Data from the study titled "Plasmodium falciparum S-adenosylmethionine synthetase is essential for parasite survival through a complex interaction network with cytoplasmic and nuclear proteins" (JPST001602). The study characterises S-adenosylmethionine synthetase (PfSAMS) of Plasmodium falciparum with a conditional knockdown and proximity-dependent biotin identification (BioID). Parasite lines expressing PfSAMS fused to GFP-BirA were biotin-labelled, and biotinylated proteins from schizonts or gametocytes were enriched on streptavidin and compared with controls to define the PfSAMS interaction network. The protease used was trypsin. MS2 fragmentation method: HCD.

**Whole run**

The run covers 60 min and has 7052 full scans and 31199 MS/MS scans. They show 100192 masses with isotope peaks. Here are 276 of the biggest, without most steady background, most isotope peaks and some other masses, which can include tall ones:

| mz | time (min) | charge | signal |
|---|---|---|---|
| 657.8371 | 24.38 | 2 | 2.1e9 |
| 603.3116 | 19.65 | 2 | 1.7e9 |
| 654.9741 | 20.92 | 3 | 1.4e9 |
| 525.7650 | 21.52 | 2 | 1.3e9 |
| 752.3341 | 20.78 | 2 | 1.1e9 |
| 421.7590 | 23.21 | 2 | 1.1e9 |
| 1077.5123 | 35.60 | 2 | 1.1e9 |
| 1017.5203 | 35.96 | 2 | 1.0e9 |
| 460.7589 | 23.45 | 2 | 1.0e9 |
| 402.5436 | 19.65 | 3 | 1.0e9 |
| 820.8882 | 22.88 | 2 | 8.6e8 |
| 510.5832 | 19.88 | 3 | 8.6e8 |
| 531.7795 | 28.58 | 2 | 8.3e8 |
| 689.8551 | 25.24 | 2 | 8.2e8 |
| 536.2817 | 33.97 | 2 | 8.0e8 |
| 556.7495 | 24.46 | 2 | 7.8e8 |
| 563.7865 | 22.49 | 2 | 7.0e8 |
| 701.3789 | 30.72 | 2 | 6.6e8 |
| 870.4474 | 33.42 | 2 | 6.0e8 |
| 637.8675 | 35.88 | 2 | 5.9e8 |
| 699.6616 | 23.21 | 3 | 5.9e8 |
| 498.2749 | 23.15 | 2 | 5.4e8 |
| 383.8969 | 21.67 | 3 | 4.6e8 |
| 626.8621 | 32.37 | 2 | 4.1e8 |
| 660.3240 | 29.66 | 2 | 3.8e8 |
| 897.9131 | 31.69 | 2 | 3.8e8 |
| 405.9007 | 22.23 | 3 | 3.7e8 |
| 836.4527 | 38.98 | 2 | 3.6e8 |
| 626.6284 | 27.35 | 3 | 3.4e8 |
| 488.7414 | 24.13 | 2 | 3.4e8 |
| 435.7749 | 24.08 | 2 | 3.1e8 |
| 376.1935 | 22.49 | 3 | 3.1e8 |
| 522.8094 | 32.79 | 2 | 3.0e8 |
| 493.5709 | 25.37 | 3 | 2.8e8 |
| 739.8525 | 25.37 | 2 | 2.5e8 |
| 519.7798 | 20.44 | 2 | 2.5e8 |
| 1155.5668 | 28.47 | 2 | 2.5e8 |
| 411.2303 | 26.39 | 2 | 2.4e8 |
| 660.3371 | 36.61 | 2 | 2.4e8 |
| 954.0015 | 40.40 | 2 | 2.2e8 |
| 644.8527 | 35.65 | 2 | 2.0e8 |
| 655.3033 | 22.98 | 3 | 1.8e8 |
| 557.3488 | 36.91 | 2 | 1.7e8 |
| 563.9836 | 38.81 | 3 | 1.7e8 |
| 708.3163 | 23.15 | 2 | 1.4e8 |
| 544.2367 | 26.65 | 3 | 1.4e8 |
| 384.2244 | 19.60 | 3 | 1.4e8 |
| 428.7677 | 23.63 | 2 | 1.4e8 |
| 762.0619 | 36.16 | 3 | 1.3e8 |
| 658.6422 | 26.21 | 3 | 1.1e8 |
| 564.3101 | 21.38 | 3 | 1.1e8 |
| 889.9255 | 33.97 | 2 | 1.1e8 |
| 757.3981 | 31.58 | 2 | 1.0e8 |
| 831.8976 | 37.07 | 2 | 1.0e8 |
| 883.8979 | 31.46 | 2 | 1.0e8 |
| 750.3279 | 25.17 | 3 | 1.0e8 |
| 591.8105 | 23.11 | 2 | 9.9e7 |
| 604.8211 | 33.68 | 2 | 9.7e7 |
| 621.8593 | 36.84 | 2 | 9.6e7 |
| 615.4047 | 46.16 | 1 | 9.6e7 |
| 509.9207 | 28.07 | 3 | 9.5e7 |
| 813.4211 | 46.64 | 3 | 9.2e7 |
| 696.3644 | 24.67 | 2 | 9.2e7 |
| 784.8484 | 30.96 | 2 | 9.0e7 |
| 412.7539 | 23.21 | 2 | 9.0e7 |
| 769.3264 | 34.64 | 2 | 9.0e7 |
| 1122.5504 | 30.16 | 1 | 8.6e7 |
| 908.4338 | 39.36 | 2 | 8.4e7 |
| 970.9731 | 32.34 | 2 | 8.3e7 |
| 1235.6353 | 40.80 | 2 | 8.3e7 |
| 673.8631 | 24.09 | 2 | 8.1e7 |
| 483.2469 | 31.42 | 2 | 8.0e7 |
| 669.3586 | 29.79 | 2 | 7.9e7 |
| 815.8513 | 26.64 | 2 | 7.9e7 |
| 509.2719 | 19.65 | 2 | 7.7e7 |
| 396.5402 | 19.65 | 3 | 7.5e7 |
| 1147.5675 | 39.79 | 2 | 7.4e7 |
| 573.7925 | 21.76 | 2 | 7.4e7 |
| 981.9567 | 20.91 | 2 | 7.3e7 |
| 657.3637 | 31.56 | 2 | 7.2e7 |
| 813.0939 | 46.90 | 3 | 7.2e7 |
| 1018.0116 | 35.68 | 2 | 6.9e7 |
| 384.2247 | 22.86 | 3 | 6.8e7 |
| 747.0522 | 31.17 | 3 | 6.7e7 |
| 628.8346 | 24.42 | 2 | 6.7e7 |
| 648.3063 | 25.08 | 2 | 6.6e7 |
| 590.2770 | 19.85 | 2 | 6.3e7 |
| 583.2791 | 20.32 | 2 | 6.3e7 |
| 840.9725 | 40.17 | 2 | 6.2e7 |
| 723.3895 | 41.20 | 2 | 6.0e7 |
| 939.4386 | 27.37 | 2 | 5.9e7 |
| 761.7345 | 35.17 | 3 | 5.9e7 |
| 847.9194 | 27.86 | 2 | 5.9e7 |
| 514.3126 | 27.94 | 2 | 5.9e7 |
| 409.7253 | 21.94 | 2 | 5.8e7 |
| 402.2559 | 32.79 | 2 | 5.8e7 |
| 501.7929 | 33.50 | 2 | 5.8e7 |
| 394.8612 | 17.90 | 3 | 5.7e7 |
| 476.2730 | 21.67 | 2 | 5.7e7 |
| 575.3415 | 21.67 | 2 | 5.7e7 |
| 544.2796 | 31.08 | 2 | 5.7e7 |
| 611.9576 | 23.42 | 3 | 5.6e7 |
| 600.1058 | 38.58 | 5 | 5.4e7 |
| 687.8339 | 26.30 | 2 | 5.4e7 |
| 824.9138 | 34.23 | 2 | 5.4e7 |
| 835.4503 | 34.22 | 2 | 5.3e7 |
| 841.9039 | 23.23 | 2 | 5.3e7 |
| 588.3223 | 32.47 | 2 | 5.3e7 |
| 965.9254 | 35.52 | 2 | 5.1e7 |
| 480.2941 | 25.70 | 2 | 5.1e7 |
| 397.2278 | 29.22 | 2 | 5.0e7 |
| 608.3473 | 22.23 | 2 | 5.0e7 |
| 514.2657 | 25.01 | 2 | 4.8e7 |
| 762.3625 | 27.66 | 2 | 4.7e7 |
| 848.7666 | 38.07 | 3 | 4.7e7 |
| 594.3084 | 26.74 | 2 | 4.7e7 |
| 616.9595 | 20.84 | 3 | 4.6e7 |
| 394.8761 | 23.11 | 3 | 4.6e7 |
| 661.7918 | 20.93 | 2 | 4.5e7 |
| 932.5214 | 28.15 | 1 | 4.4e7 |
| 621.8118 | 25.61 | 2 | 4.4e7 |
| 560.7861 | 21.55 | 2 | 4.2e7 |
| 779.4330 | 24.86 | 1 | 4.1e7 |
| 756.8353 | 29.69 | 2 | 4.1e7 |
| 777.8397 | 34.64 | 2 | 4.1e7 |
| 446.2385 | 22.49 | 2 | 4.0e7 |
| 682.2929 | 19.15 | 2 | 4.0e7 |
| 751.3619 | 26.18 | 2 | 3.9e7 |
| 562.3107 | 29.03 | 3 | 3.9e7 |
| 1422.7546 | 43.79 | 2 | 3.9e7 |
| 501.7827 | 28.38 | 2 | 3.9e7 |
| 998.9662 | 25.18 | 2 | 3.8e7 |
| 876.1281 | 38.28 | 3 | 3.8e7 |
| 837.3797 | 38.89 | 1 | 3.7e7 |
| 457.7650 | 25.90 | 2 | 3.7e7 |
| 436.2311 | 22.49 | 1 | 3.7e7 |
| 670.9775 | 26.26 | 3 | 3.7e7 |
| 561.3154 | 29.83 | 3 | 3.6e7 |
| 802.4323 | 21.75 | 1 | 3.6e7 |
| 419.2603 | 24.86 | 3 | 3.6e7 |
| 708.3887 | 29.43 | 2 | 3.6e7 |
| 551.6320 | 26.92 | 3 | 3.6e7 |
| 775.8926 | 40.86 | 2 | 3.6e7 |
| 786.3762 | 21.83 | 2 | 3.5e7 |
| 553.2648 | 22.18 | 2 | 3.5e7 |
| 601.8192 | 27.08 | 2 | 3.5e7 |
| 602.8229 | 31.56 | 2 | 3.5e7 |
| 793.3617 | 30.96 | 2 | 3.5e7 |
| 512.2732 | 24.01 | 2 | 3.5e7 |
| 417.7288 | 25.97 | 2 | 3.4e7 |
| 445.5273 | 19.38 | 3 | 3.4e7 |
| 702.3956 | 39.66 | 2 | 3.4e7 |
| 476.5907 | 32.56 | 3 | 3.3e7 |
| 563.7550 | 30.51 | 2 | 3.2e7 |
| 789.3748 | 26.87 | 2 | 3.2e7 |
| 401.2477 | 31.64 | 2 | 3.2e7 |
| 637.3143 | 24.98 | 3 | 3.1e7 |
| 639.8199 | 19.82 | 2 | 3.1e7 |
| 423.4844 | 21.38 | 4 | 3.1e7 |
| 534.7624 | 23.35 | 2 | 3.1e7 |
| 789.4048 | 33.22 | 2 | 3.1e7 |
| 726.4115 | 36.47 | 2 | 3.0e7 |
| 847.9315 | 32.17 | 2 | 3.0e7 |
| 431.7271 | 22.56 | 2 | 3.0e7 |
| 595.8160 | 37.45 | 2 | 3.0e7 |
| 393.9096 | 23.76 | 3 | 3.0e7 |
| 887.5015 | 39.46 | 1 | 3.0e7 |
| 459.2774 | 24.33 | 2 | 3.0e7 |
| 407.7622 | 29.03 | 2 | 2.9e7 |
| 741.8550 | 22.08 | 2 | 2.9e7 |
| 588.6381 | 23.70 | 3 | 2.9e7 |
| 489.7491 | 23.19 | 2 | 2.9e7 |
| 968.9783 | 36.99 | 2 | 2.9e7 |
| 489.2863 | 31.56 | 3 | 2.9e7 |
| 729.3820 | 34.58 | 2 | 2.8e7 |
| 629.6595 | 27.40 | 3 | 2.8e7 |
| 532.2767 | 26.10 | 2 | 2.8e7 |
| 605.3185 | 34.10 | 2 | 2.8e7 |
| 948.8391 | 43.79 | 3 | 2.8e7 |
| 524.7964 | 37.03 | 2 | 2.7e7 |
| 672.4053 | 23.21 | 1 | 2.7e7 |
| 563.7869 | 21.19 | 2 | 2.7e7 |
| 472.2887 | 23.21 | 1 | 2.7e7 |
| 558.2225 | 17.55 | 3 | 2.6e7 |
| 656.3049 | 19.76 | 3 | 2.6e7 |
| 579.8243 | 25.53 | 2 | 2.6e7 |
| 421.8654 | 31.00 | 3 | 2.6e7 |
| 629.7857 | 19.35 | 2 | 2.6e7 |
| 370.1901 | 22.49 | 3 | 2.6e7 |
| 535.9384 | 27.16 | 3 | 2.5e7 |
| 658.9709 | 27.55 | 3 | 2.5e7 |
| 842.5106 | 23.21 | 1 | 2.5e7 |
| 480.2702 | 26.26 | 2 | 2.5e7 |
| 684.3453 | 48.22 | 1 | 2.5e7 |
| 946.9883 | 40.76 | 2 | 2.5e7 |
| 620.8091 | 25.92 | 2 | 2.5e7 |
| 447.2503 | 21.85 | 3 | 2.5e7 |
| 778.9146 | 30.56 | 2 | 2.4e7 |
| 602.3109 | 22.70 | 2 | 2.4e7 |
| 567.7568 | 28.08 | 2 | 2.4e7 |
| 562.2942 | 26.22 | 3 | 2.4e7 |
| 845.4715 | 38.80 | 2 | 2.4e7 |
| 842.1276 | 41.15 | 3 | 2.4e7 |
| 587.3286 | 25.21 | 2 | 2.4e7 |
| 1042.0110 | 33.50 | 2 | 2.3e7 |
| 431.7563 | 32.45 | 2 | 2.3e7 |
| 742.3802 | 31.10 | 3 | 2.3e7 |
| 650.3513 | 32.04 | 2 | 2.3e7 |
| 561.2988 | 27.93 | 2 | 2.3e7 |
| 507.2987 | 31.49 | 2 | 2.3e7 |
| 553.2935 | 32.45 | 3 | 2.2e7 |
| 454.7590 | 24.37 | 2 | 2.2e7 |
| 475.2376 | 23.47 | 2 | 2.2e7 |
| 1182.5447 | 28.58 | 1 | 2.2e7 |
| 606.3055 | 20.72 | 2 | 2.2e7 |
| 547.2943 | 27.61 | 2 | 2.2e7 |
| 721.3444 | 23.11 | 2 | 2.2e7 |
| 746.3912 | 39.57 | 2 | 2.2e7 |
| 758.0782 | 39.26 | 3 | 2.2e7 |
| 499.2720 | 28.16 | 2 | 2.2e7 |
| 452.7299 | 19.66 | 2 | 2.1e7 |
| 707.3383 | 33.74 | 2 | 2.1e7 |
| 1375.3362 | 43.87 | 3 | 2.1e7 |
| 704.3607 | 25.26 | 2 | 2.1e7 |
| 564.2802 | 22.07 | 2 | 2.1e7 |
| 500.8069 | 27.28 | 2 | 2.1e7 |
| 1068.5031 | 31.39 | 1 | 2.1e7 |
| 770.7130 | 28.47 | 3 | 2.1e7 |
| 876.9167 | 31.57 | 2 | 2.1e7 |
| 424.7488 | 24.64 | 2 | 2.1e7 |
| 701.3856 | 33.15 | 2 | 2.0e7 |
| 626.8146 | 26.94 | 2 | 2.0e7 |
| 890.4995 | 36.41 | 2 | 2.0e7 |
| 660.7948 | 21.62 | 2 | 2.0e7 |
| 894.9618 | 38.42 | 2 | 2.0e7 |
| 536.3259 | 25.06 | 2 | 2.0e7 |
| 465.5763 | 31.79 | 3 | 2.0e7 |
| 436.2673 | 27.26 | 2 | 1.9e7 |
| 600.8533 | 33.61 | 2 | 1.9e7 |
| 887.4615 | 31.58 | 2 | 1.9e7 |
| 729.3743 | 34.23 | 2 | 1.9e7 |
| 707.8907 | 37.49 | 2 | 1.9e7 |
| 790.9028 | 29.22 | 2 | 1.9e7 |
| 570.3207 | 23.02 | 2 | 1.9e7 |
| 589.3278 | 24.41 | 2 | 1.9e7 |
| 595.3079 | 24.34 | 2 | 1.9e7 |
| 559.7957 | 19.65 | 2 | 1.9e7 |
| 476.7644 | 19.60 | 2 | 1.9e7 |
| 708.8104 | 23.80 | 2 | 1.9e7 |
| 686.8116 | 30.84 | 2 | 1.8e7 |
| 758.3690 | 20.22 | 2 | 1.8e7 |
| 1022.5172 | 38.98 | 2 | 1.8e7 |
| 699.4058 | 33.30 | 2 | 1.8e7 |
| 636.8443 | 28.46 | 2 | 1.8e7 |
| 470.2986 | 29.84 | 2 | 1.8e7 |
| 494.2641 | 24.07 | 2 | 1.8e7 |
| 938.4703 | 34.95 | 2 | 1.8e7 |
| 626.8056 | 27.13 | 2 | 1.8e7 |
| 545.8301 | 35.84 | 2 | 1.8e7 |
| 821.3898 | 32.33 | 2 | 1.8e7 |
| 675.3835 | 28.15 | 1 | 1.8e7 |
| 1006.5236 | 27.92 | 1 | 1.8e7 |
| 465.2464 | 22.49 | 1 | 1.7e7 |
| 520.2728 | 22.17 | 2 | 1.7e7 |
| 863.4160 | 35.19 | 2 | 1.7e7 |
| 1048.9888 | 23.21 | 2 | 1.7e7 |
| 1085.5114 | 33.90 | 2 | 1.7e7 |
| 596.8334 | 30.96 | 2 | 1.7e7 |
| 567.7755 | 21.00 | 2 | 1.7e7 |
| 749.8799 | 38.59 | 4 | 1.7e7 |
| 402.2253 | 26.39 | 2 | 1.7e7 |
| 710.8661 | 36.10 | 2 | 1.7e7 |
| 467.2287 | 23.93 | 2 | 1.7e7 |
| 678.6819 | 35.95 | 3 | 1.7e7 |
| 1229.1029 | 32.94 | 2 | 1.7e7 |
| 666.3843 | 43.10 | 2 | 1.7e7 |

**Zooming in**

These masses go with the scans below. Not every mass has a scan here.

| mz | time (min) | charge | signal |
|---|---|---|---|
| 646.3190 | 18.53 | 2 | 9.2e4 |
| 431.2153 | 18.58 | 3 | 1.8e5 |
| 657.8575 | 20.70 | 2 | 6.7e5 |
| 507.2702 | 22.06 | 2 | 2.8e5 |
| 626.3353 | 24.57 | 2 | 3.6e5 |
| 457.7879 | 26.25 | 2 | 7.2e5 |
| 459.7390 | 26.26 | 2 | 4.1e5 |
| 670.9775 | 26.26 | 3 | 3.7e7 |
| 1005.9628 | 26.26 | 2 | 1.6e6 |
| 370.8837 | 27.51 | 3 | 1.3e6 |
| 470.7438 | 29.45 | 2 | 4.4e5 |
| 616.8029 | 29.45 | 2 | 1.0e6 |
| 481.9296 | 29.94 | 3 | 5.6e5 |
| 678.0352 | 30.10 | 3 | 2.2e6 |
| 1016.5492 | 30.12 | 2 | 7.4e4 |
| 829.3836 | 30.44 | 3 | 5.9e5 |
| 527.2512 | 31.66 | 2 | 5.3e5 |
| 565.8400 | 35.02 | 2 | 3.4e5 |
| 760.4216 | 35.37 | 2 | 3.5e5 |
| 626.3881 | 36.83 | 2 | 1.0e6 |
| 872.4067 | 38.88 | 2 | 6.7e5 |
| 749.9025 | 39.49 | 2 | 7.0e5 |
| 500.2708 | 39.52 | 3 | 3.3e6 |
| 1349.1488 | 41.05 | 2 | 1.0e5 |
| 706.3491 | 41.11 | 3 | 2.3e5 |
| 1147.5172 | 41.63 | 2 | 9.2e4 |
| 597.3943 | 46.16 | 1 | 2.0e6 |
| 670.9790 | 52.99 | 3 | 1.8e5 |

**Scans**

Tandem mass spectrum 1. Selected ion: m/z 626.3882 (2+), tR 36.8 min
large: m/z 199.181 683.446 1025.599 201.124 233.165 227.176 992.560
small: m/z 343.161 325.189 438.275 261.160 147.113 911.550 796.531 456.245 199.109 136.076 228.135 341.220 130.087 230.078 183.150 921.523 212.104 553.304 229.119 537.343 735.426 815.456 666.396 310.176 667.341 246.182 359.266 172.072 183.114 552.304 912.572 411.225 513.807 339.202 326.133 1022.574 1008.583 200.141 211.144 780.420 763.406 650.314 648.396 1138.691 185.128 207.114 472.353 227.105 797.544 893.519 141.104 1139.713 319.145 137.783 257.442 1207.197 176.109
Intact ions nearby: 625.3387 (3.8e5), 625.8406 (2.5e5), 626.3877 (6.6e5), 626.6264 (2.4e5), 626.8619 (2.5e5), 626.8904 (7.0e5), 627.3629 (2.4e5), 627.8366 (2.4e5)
Proposed peptides:
  ILNDLPNLIVK [0.99]
Peak annotations:
ion	m/z
y1-NH3	130.09
y1	147.11
LP-CO internal	183.15
a2	199.18
LN-CO internal	200.14
DL-CO internal	201.12
LP internal	211.14
PN internal	212.10
b2	227.18
LN internal	228.14
DL internal	229.12
ND internal	230.08
y2	246.18
LPN internal	325.19
b3	341.22
LND internal	343.16
y3	359.27
LPNL internal	438.28
b4	456.25
y4	472.35
PNLIV internal	537.34
b5-NH3	552.30
y6	683.45
b7-NH3	763.41
b7	780.42
y7	796.53
b8	893.52
y8	911.55
y9-NH3	1008.58
y9	1025.60
y10	1138.69

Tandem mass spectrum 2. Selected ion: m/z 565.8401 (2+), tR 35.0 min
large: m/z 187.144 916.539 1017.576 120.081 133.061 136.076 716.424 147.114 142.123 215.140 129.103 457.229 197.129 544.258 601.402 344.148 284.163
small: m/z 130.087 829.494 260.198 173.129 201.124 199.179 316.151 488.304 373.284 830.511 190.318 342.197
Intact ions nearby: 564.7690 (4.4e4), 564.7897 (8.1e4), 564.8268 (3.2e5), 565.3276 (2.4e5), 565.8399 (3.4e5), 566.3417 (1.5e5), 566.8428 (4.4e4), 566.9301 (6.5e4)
Proposed peptides:
  ITSLDIDLIK [0.99]
Peak annotations:
ion	m/z
y1-H2O	129.10
y1-NH3	130.09
y1	147.11
SL-CO internal	173.13
a2	187.14
b2-H2O	197.13
SL internal	201.12
b2	215.14
y2	260.20
b3-H2O	284.16
SLD internal	316.15
DID internal	344.15
y3	373.28
LDID internal	457.23
y4	488.30
y5	601.40
y6	716.42
y7	829.49
y8	916.54
y9	1017.58

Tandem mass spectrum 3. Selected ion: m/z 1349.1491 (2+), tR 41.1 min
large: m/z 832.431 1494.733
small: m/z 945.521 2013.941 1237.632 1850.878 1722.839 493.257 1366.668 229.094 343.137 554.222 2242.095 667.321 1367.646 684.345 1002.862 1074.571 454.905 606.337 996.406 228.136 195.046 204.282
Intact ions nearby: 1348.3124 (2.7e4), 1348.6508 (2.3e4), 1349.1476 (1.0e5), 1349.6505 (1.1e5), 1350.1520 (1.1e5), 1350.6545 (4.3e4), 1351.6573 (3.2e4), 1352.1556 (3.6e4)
Proposed peptides:
  NNNLDLYENIQEYEIPELGNFR [0.99]
Peak annotations:
ion	m/z
NL internal	228.14
b2	229.09
b3	343.14
y4	493.26
b5-NH3	554.22
y5	606.34
y7	832.43
y8	945.52
y9	1074.57
y10	1237.63
y11	1366.67
y12	1494.73
y15	1850.88
y16	2013.94
y18	2242.10

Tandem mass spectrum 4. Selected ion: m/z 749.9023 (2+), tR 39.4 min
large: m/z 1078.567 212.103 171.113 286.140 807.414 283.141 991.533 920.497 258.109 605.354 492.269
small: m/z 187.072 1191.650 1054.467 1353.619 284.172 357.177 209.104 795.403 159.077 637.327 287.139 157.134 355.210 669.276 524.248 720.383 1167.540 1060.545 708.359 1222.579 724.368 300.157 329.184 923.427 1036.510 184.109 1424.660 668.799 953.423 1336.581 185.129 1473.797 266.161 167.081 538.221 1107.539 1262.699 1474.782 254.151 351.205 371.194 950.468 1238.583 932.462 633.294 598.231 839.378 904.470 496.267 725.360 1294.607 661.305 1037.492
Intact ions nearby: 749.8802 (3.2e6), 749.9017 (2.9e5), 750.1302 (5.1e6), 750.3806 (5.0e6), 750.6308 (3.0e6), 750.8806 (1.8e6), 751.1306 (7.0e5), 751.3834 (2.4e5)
Proposed peptides:
  SLHDALAVLAETMK [0.55]
Peak annotations:
ion	m/z
b5	524.25
b6	637.33
b7	708.36
Likely interfering peptide: VADALTNAVAHVDDMPNALSALSDLHAHK (4+), giving b2 171.11, y2 284.17, b3 286.14, y3 355.21, b4 357.18, y4 492.27, y5 605.35, y6 720.38, y7 807.41, y8 920.50, y9 991.53, y10 1078.57, y11 1191.65

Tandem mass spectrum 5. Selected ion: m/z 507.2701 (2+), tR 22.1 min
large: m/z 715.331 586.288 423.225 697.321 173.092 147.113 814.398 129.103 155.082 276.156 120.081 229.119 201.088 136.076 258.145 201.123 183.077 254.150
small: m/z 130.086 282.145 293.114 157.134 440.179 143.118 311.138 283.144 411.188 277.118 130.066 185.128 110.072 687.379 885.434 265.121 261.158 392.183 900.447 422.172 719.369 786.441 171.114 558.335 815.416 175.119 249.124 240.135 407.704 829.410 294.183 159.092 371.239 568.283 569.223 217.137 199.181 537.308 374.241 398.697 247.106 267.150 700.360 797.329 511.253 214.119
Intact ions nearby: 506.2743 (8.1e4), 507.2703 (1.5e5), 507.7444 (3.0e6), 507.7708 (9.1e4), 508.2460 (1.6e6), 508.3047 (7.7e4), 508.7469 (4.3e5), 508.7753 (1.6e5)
Proposed peptides:
  LAEYYINK [0.90]
Peak annotations:
ion	m/z
y1-H2O	129.10
y1-NH3	130.09
imm. Y	136.08
y1	147.11
a2	157.13
b2	185.13
y2	261.16
y3	374.24
y4	537.31
y5	700.36
y6	829.41
y7	900.45

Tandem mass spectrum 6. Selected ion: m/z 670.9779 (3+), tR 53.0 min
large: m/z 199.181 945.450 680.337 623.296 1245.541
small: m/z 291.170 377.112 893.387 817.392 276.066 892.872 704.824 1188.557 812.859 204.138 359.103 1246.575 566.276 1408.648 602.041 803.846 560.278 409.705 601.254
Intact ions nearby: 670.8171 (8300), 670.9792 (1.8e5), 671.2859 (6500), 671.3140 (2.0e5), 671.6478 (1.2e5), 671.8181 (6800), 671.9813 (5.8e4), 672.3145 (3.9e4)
Proposed peptides:
  IIC(cam)DTYGGWGAHGGGAFSGK [0.99]
Peak annotations:
ion	m/z
a2	199.18
y2	204.14
C(cam)D internal	276.07
y3	291.17
C(cam)DT-H2O internal	359.10
C(cam)DT internal	377.11
y12++	566.28
y14++	623.30
y8	680.34
y15++	704.82
y17-H2O++	803.85
y17++	812.86
y9	817.39
y18++	892.87
y11	945.45
y13	1188.56
y15	1408.65

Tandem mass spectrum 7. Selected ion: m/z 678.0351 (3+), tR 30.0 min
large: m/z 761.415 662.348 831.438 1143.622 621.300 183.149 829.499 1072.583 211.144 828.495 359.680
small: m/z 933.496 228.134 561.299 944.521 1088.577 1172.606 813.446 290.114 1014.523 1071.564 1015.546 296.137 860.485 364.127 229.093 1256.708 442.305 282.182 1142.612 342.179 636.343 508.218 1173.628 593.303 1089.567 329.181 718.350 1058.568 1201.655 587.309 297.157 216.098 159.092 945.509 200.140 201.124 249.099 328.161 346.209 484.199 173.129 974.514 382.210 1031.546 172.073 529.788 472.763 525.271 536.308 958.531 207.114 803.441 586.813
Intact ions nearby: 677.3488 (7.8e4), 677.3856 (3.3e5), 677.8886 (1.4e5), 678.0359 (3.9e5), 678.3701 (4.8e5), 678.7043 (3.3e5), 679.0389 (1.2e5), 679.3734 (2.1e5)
Proposed peptides:
  SAHPDIPIIGGNVVTSQQAK [0.99]
Peak annotations:
ion	m/z
GN internal	172.07
IP-CO internal	183.15
y2-H2O	200.14
y2-NH3	201.12
IP internal	211.14
SQ internal	216.10
IGG internal	228.13
GGN internal	229.09
b3	296.14
QQA internal	328.16
y3-NH3	329.18
IGGN internal	342.18
y3	346.21
b7++	359.68
b9++	472.76
b5	508.22
b11++	529.79
PDIPI internal	536.31
y5	561.30
b12++	586.81
b12++ isotope	587.31
a6	593.30
b6	621.30
b13++	636.34
y6	662.35
b7	718.35
y7	761.42
a8	803.44
b8	831.44
y8	860.49
b9	944.52
y10-NH3	1014.52
y10	1031.55
b11	1058.57
y11	1088.58
b12	1172.61
y12	1201.66

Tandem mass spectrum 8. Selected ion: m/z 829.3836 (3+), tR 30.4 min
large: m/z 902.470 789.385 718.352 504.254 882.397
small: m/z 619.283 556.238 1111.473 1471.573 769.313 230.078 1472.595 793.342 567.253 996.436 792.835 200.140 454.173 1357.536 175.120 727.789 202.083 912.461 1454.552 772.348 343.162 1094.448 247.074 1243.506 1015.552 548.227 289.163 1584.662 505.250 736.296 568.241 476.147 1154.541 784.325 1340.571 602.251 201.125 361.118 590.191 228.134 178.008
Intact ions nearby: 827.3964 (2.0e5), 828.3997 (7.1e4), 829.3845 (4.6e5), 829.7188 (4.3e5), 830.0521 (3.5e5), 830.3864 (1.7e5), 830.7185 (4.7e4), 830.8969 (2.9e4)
Proposed peptides:
  NSDHISDINDMDNIIAVDNTNR [0.99]
Peak annotations:
ion	m/z
y1	175.12
IN-CO internal	200.14
IS internal	201.13
b2	202.08
IN internal	228.13
ND internal	230.08
DM internal	247.07
y2	289.16
DIN internal	343.16
NDM internal	361.12
b4	454.17
NDMD internal	476.15
y4	504.25
b10++	556.24
b5	567.25
y5-NH3	602.25
y5	619.28
y6	718.35
b13-NH3++	727.79
b13++	736.30
b7	769.31
b14-NH3++	784.33
y7	789.39
b14++	792.84
b14++ isotope	793.34
b8	882.40
y8	902.47
b9	996.44
y9	1015.55
b10-NH3	1094.45
b10	1111.47
b12	1357.54
b13-NH3	1454.55
b13	1471.57
b14	1584.66

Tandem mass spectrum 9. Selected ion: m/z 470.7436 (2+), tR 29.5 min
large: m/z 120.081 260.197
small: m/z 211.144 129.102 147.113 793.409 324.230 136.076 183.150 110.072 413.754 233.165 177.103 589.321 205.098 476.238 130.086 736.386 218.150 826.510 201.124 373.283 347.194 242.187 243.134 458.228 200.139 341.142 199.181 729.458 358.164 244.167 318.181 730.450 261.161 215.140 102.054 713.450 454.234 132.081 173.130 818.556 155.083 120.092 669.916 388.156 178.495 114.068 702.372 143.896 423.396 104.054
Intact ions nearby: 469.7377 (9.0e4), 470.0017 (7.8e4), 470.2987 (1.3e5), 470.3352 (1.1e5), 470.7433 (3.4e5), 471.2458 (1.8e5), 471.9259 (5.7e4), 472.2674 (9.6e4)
Proposed peptides:
  FGFLEEAK [0.99]
Peak annotations:
ion	m/z
imm. E	102.05
imm. F	120.08
y1-H2O	129.10
y1-NH3	130.09
y1	147.11
a2	177.10
y2-H2O	200.14
y2-NH3	201.12
b2	205.10
LE-CO internal	215.14
y2	218.15
FL-CO internal	233.17
LE internal	243.13
FL internal	261.16
GFL internal	318.18
y3	347.19
y4-H2O	458.23
y4	476.24
y5	589.32
y6	736.39
y7	793.41

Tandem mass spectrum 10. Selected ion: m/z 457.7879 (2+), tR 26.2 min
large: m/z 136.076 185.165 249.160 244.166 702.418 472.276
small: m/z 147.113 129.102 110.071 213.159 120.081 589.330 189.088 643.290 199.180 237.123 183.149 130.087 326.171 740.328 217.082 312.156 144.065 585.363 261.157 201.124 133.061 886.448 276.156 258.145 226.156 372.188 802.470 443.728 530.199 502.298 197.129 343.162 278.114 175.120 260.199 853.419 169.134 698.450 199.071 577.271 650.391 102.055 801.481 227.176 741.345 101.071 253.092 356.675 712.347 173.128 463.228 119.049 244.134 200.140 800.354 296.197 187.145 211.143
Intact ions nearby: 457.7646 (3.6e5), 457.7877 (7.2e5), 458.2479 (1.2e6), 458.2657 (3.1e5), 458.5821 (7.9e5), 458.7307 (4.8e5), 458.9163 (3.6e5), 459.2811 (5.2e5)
Proposed peptides:
  LVLSLQNK [0.99]
Peak annotations:
ion	m/z
imm. Q	101.07
y1-H2O	129.10
y1-NH3	130.09
y1	147.11
a2	185.17
b2	213.16
y2	261.16
y3-NH3	372.19
y4	502.30
y5	589.33
y6	702.42
y7	801.48

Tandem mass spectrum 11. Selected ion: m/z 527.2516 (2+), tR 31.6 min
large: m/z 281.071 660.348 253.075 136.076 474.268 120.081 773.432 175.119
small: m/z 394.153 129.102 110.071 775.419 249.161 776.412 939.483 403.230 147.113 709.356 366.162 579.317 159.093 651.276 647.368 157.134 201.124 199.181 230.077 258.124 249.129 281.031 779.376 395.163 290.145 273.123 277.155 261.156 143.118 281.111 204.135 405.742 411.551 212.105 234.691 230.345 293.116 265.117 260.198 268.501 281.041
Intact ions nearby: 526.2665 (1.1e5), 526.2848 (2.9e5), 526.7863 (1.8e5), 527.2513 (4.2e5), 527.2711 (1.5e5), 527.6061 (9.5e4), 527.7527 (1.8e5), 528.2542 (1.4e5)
Proposed peptides:
  C(pyrocam)HLWALDR [0.75]
Peak annotations:
ion	m/z
imm. H	110.07
imm. W	159.09
y1	175.12
a2	253.08
WA internal	258.12
y2-NH3	273.12
b2	281.07
y2	290.15
a3	366.16
b3	394.15
y3	403.23
y4	474.27
b5	651.28
y5	660.35
y6	773.43

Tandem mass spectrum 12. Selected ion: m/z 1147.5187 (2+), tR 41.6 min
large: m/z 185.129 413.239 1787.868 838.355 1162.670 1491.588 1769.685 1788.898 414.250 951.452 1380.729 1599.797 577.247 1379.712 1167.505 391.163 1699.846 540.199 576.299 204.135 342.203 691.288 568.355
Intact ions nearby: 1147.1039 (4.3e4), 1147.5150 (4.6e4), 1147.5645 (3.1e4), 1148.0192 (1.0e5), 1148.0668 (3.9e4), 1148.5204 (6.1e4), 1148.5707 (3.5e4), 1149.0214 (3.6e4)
Proposed peptides:
  ALIDIYDC(cam)YSELFNEDEGK [0.90]
Peak annotations:
ion	m/z
b2	185.13
y2	204.14
LID internal	342.20
FNE internal	391.16
b4	413.24
y5	577.25
y6	691.29
y7	838.36
y8	951.45
y10	1167.51

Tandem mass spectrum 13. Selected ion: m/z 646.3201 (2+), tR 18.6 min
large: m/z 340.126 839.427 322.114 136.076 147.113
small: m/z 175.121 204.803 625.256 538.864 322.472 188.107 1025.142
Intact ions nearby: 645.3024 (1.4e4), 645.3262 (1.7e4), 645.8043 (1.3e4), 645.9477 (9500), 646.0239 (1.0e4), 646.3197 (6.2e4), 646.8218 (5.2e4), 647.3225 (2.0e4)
Proposed peptides:
  SDHISTNYNIK [0.85]
Peak annotations:
ion	m/z
imm. Y	136.08
y1	147.11
b3-H2O	322.11
b3	340.13
y7	839.43

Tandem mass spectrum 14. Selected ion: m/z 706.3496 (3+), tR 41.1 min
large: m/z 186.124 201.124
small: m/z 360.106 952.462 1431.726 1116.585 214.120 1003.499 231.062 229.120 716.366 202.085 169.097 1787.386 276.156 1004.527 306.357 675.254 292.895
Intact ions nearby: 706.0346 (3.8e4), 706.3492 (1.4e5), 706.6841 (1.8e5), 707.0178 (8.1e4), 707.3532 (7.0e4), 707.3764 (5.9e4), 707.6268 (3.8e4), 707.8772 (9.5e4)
Proposed peptides:
  NVDDEISDILNEINKEEK [0.90]
Peak annotations:
ion	m/z
a2	186.12
IS internal	201.12
b2	214.12
DD internal	231.06
y2	276.16
y12++	716.37
y16++	952.46
y8	1003.50
y9	1116.59
y12	1431.73

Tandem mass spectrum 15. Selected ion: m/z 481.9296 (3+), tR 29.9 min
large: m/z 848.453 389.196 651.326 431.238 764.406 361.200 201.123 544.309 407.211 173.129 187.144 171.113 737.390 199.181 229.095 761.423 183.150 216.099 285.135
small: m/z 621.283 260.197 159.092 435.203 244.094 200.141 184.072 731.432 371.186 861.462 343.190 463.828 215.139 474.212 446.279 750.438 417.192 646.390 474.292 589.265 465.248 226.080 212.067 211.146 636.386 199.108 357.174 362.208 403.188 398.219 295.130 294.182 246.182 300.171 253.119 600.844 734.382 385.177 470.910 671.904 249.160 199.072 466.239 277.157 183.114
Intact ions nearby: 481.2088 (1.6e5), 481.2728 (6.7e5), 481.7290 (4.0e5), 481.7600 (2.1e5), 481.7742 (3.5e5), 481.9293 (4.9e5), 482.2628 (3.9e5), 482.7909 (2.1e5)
Proposed peptides:
  NELNEIEKDIVK [0.90]
Peak annotations:
ion	m/z
a2	216.10
b2-H2O	226.08
b2	244.09
y2	246.18
b3	357.17
y4	474.29
y9++	544.31
y10++	600.84
y6	731.43
Likely interfering peptide: TPLWNGFK (2+), giving b2 199.11, y2 294.18, y4 465.25, y5 651.33, y6 764.41, y7 861.46

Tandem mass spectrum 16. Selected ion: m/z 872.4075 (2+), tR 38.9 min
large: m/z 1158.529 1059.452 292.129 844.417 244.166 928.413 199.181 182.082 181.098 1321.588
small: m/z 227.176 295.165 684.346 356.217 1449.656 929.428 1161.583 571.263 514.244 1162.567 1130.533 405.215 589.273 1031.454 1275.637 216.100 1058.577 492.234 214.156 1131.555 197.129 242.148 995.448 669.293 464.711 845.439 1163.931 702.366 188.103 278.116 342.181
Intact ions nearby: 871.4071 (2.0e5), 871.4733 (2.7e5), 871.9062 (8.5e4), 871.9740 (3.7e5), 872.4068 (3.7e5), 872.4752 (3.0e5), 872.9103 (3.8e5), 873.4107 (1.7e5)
Proposed peptides:
  YNVHGIEDMVYQLY [0.99]
Peak annotations:
ion	m/z
y1	182.08
QL-CO internal	214.16
QL internal	242.15
b2	278.12
YQ internal	292.13
y2	295.17
y3-H2O	405.22
b8++	464.71
b4	514.24
b5	571.26
b6	684.35
b8	928.41
b9	1059.45
a10	1130.53
b10	1158.53
b11	1321.59
b12	1449.66

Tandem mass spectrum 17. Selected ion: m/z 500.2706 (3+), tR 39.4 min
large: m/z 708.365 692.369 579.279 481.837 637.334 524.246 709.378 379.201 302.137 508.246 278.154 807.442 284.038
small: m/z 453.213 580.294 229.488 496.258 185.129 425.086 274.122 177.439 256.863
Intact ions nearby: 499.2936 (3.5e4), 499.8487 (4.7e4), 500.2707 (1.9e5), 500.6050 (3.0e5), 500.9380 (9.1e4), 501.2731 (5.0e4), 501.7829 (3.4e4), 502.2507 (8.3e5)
Proposed peptides:
  SLHDALAVLAETMK [0.99]
Peak annotations:
ion	m/z
AL internal	185.13
y2	278.15
AET internal	302.14
y3	379.20
b4	453.21
y4	508.25
b5	524.25
y5	579.28
b6	637.33
y6	692.37
b7	708.37
b8	807.44

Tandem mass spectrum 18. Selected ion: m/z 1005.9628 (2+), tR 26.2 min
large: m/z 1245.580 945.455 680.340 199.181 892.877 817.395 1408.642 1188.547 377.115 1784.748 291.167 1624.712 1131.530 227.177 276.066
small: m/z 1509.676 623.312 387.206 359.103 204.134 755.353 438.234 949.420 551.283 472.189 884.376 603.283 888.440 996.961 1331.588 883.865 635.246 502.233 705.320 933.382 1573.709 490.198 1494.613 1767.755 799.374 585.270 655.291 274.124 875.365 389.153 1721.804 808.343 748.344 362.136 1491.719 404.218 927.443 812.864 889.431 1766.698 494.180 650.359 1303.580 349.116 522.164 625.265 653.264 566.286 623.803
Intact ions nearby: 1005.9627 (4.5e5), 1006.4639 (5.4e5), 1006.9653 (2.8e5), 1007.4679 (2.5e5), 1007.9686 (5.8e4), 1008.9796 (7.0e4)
The same neutral mass as scan 6, in a different charge state, but 27 min earlier. Recurring here: that scan's y3, y8, y9, y11, y13, y15, y17++ and y18++.
Proposed peptides:
  IIC(cam)DTYGGWGAHGGGAFSGK [0.99]
Peak annotations:
ion	m/z
a2	199.18
y2	204.13
b2	227.18
IC(cam) internal	274.12
C(cam)D internal	276.07
y3	291.17
C(cam)DT-H2O internal	359.10
C(cam)DT internal	377.12
b3	387.21
IC(cam)D internal	389.15
y4	438.23
IC(cam)DT internal	490.20
b4	502.23
y6	566.29
b5-H2O	585.27
b5	603.28
y7	623.31
y8	680.34
b6-H2O	748.34
y16++	755.35
y9-H2O	799.37
y17++	812.86
y9	817.40
y18-H2O++	883.87
y18-NH3++	884.38
y10	888.44
y18++	892.88
y11-H2O	927.44
y11	945.46
y19++	949.42
precursor-H2O++	996.96
y12	1131.53
y13	1188.55
y14	1245.58
b12	1331.59
y15	1408.64
y16	1509.68
b16	1573.71
y17	1624.71
y18	1784.75

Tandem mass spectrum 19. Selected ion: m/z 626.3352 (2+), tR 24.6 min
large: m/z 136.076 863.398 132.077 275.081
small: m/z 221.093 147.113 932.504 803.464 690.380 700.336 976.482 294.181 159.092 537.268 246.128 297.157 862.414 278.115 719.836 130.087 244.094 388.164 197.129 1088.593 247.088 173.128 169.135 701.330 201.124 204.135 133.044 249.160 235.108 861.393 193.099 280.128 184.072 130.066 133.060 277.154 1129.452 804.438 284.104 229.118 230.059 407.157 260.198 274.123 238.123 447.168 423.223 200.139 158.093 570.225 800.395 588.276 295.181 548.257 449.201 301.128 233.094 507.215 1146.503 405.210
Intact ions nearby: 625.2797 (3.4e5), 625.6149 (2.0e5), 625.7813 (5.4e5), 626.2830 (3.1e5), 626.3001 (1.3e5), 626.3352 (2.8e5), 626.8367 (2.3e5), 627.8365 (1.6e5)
Proposed peptides:
  YGVEINQSTLK [0.99]
Peak annotations:
ion	m/z
y1-NH3	130.09
imm. Y	136.08
y1	147.11
a2	193.10
b2	221.09
y2	260.20
b4	449.20
y6	690.38
y7	803.46
y8	932.50
y10	1088.59
Likely interfering peptide: NC(cam)IYYNEFK (2+), giving b2 275.08, y2 294.18, b3 388.16, y3 423.22, y4 537.27, y5 700.34, y6 863.40, y7 976.48

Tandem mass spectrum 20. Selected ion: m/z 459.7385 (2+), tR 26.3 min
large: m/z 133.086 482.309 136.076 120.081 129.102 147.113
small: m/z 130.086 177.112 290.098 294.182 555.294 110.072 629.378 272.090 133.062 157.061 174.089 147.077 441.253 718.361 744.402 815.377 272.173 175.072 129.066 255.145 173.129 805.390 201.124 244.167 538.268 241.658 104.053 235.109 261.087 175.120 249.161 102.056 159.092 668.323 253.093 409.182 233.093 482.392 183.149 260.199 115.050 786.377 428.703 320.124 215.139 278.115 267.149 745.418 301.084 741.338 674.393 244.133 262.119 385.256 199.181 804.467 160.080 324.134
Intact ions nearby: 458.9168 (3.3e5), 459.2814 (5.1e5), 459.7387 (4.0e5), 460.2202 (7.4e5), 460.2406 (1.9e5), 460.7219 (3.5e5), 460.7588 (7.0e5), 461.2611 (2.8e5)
Proposed peptides:
  SSDFPLPR [0.99]
Peak annotations:
ion	m/z
imm. F	120.08
a2	147.08
b2-H2O	157.06
b2	175.07
y1	175.12
y4++	241.66
y2-NH3	255.15
b3-H2O	272.09
y2	272.17
b3	290.10
y3	385.26
y4	482.31
y5	629.38
y6	744.40
Likely interfering peptide: NSYNFFK (2+), giving y1 147.11, y2 294.18, y3 441.25, y4 555.29, y5 718.36, y6 805.39

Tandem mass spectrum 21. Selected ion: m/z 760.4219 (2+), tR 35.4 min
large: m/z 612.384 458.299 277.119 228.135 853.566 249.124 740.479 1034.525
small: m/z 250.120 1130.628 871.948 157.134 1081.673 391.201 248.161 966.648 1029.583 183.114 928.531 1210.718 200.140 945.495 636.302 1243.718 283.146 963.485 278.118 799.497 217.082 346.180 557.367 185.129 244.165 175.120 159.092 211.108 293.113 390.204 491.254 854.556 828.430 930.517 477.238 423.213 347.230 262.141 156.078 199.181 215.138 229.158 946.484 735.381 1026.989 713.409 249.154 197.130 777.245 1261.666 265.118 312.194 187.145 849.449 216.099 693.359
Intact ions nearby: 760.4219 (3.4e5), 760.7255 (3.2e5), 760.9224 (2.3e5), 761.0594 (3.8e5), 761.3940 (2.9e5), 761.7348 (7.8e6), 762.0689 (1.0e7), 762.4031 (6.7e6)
Proposed peptides:
  FELTTEEIVPITK [0.99]
Peak annotations:
ion	m/z
y2	248.16
a2	249.12
b2	277.12
PIT internal	312.19
b3	390.20
y4	458.30
b4	491.25
y5	557.37
y7	799.50
y8	928.53
y9	1029.58
y10	1130.63
y11	1243.72
Likely interfering peptide: INYFSDDNTEDIIKPLNLR (3+), giving y1 175.12, b2 228.14, b3 391.20, y5 612.38, y6 740.48, y7 853.57, y8 966.65, y9 1081.67, y10 1210.72

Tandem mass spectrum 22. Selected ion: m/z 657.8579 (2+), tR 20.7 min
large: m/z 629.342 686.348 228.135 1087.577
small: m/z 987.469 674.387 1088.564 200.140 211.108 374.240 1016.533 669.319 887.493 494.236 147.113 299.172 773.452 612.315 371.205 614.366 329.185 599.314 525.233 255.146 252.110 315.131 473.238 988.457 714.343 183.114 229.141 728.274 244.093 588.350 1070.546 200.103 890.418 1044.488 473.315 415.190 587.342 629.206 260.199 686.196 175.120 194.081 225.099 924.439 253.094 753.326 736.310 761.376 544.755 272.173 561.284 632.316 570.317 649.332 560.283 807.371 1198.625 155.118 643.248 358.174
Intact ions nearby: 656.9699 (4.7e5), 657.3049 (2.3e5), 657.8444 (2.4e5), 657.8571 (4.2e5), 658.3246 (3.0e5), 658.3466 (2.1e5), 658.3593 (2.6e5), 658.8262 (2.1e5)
Proposed peptides:
  VQAENVSNVNLK [0.99]
Peak annotations:
ion	m/z
y1	147.11
a2	200.14
b2-NH3	211.11
b2	228.14
b2 isotope	229.14
y2	260.20
b3	299.17
AEN internal	315.13
y6-NH3++	329.19
y3	374.24
y4	473.32
b5-NH3	525.23
y5-NH3	570.32
y5	587.34
y11-H2O++	599.31
precursor-NH3++	649.33
y6	674.39
y7	773.45
y8	887.49
b9-NH3	924.44
y9	1016.53
y10-NH3	1070.55
y10	1087.58
y11-NH3	1198.63

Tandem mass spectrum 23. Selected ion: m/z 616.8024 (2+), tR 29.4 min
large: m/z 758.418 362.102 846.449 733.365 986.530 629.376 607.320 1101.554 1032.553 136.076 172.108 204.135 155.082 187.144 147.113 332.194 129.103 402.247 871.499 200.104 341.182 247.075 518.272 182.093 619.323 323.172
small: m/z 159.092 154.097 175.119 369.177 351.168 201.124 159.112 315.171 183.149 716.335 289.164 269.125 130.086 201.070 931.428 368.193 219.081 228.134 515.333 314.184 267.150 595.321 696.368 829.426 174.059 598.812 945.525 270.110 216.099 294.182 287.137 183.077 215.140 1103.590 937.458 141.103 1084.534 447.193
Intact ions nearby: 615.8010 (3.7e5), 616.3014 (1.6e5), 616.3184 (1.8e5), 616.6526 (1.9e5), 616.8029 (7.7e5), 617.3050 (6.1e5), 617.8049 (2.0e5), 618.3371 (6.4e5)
Proposed peptides:
  MDDIENIINR [0.99]
Peak annotations:
ion	m/z
y1	175.12
a2	219.08
b2	247.08
y2	289.16
b3	362.10
y3	402.25
y4	515.33
y5	629.38
y6	758.42
y7	871.50
y8	986.53
y9-NH3	1084.53
y9	1101.55

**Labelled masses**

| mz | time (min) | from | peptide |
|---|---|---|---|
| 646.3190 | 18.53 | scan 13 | SDHISTNYNIK |
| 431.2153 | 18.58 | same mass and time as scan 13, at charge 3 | SDHISTNYNIK |
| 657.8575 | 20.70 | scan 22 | VQAENVSNVNLK |
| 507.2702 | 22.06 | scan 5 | LAEYYINK |
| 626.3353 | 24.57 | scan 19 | YGVEINQSTLK |
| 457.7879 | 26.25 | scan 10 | LVLSLQNK |
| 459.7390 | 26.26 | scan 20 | SSDFPLPR |
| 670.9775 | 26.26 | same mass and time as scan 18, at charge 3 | IIC(cam)DTYGGWGAHGGGAFSGK |
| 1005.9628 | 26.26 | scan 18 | IIC(cam)DTYGGWGAHGGGAFSGK |
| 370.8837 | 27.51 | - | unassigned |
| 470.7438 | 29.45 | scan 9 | FGFLEEAK |
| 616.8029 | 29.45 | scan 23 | MDDIENIINR |
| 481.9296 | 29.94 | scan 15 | NELNEIEKDIVK |
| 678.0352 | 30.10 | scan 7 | SAHPDIPIIGGNVVTSQQAK |
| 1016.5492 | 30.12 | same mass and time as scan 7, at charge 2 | SAHPDIPIIGGNVVTSQQAK |
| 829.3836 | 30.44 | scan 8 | NSDHISDINDMDNIIAVDNTNR |
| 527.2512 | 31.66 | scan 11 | C(pyrocam)HLWALDR (uncertain) |
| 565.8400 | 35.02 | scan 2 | ITSLDIDLIK |
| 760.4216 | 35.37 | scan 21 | FELTTEEIVPITK |
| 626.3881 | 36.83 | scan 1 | ILNDLPNLIVK |
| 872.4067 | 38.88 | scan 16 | YNVHGIEDMVYQLY |
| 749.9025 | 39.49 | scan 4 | SLHDALAVLAETMK (uncertain) |
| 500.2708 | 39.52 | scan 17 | SLHDALAVLAETMK |
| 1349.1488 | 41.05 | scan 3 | NNNLDLYENIQEYEIPELGNFR |
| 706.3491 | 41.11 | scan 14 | NVDDEISDILNEINKEEK |
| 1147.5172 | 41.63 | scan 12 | ALIDIYDC(cam)YSELFNEDEGK |
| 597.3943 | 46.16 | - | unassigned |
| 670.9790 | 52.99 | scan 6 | IIC(cam)DTYGGWGAHGGGAFSGK |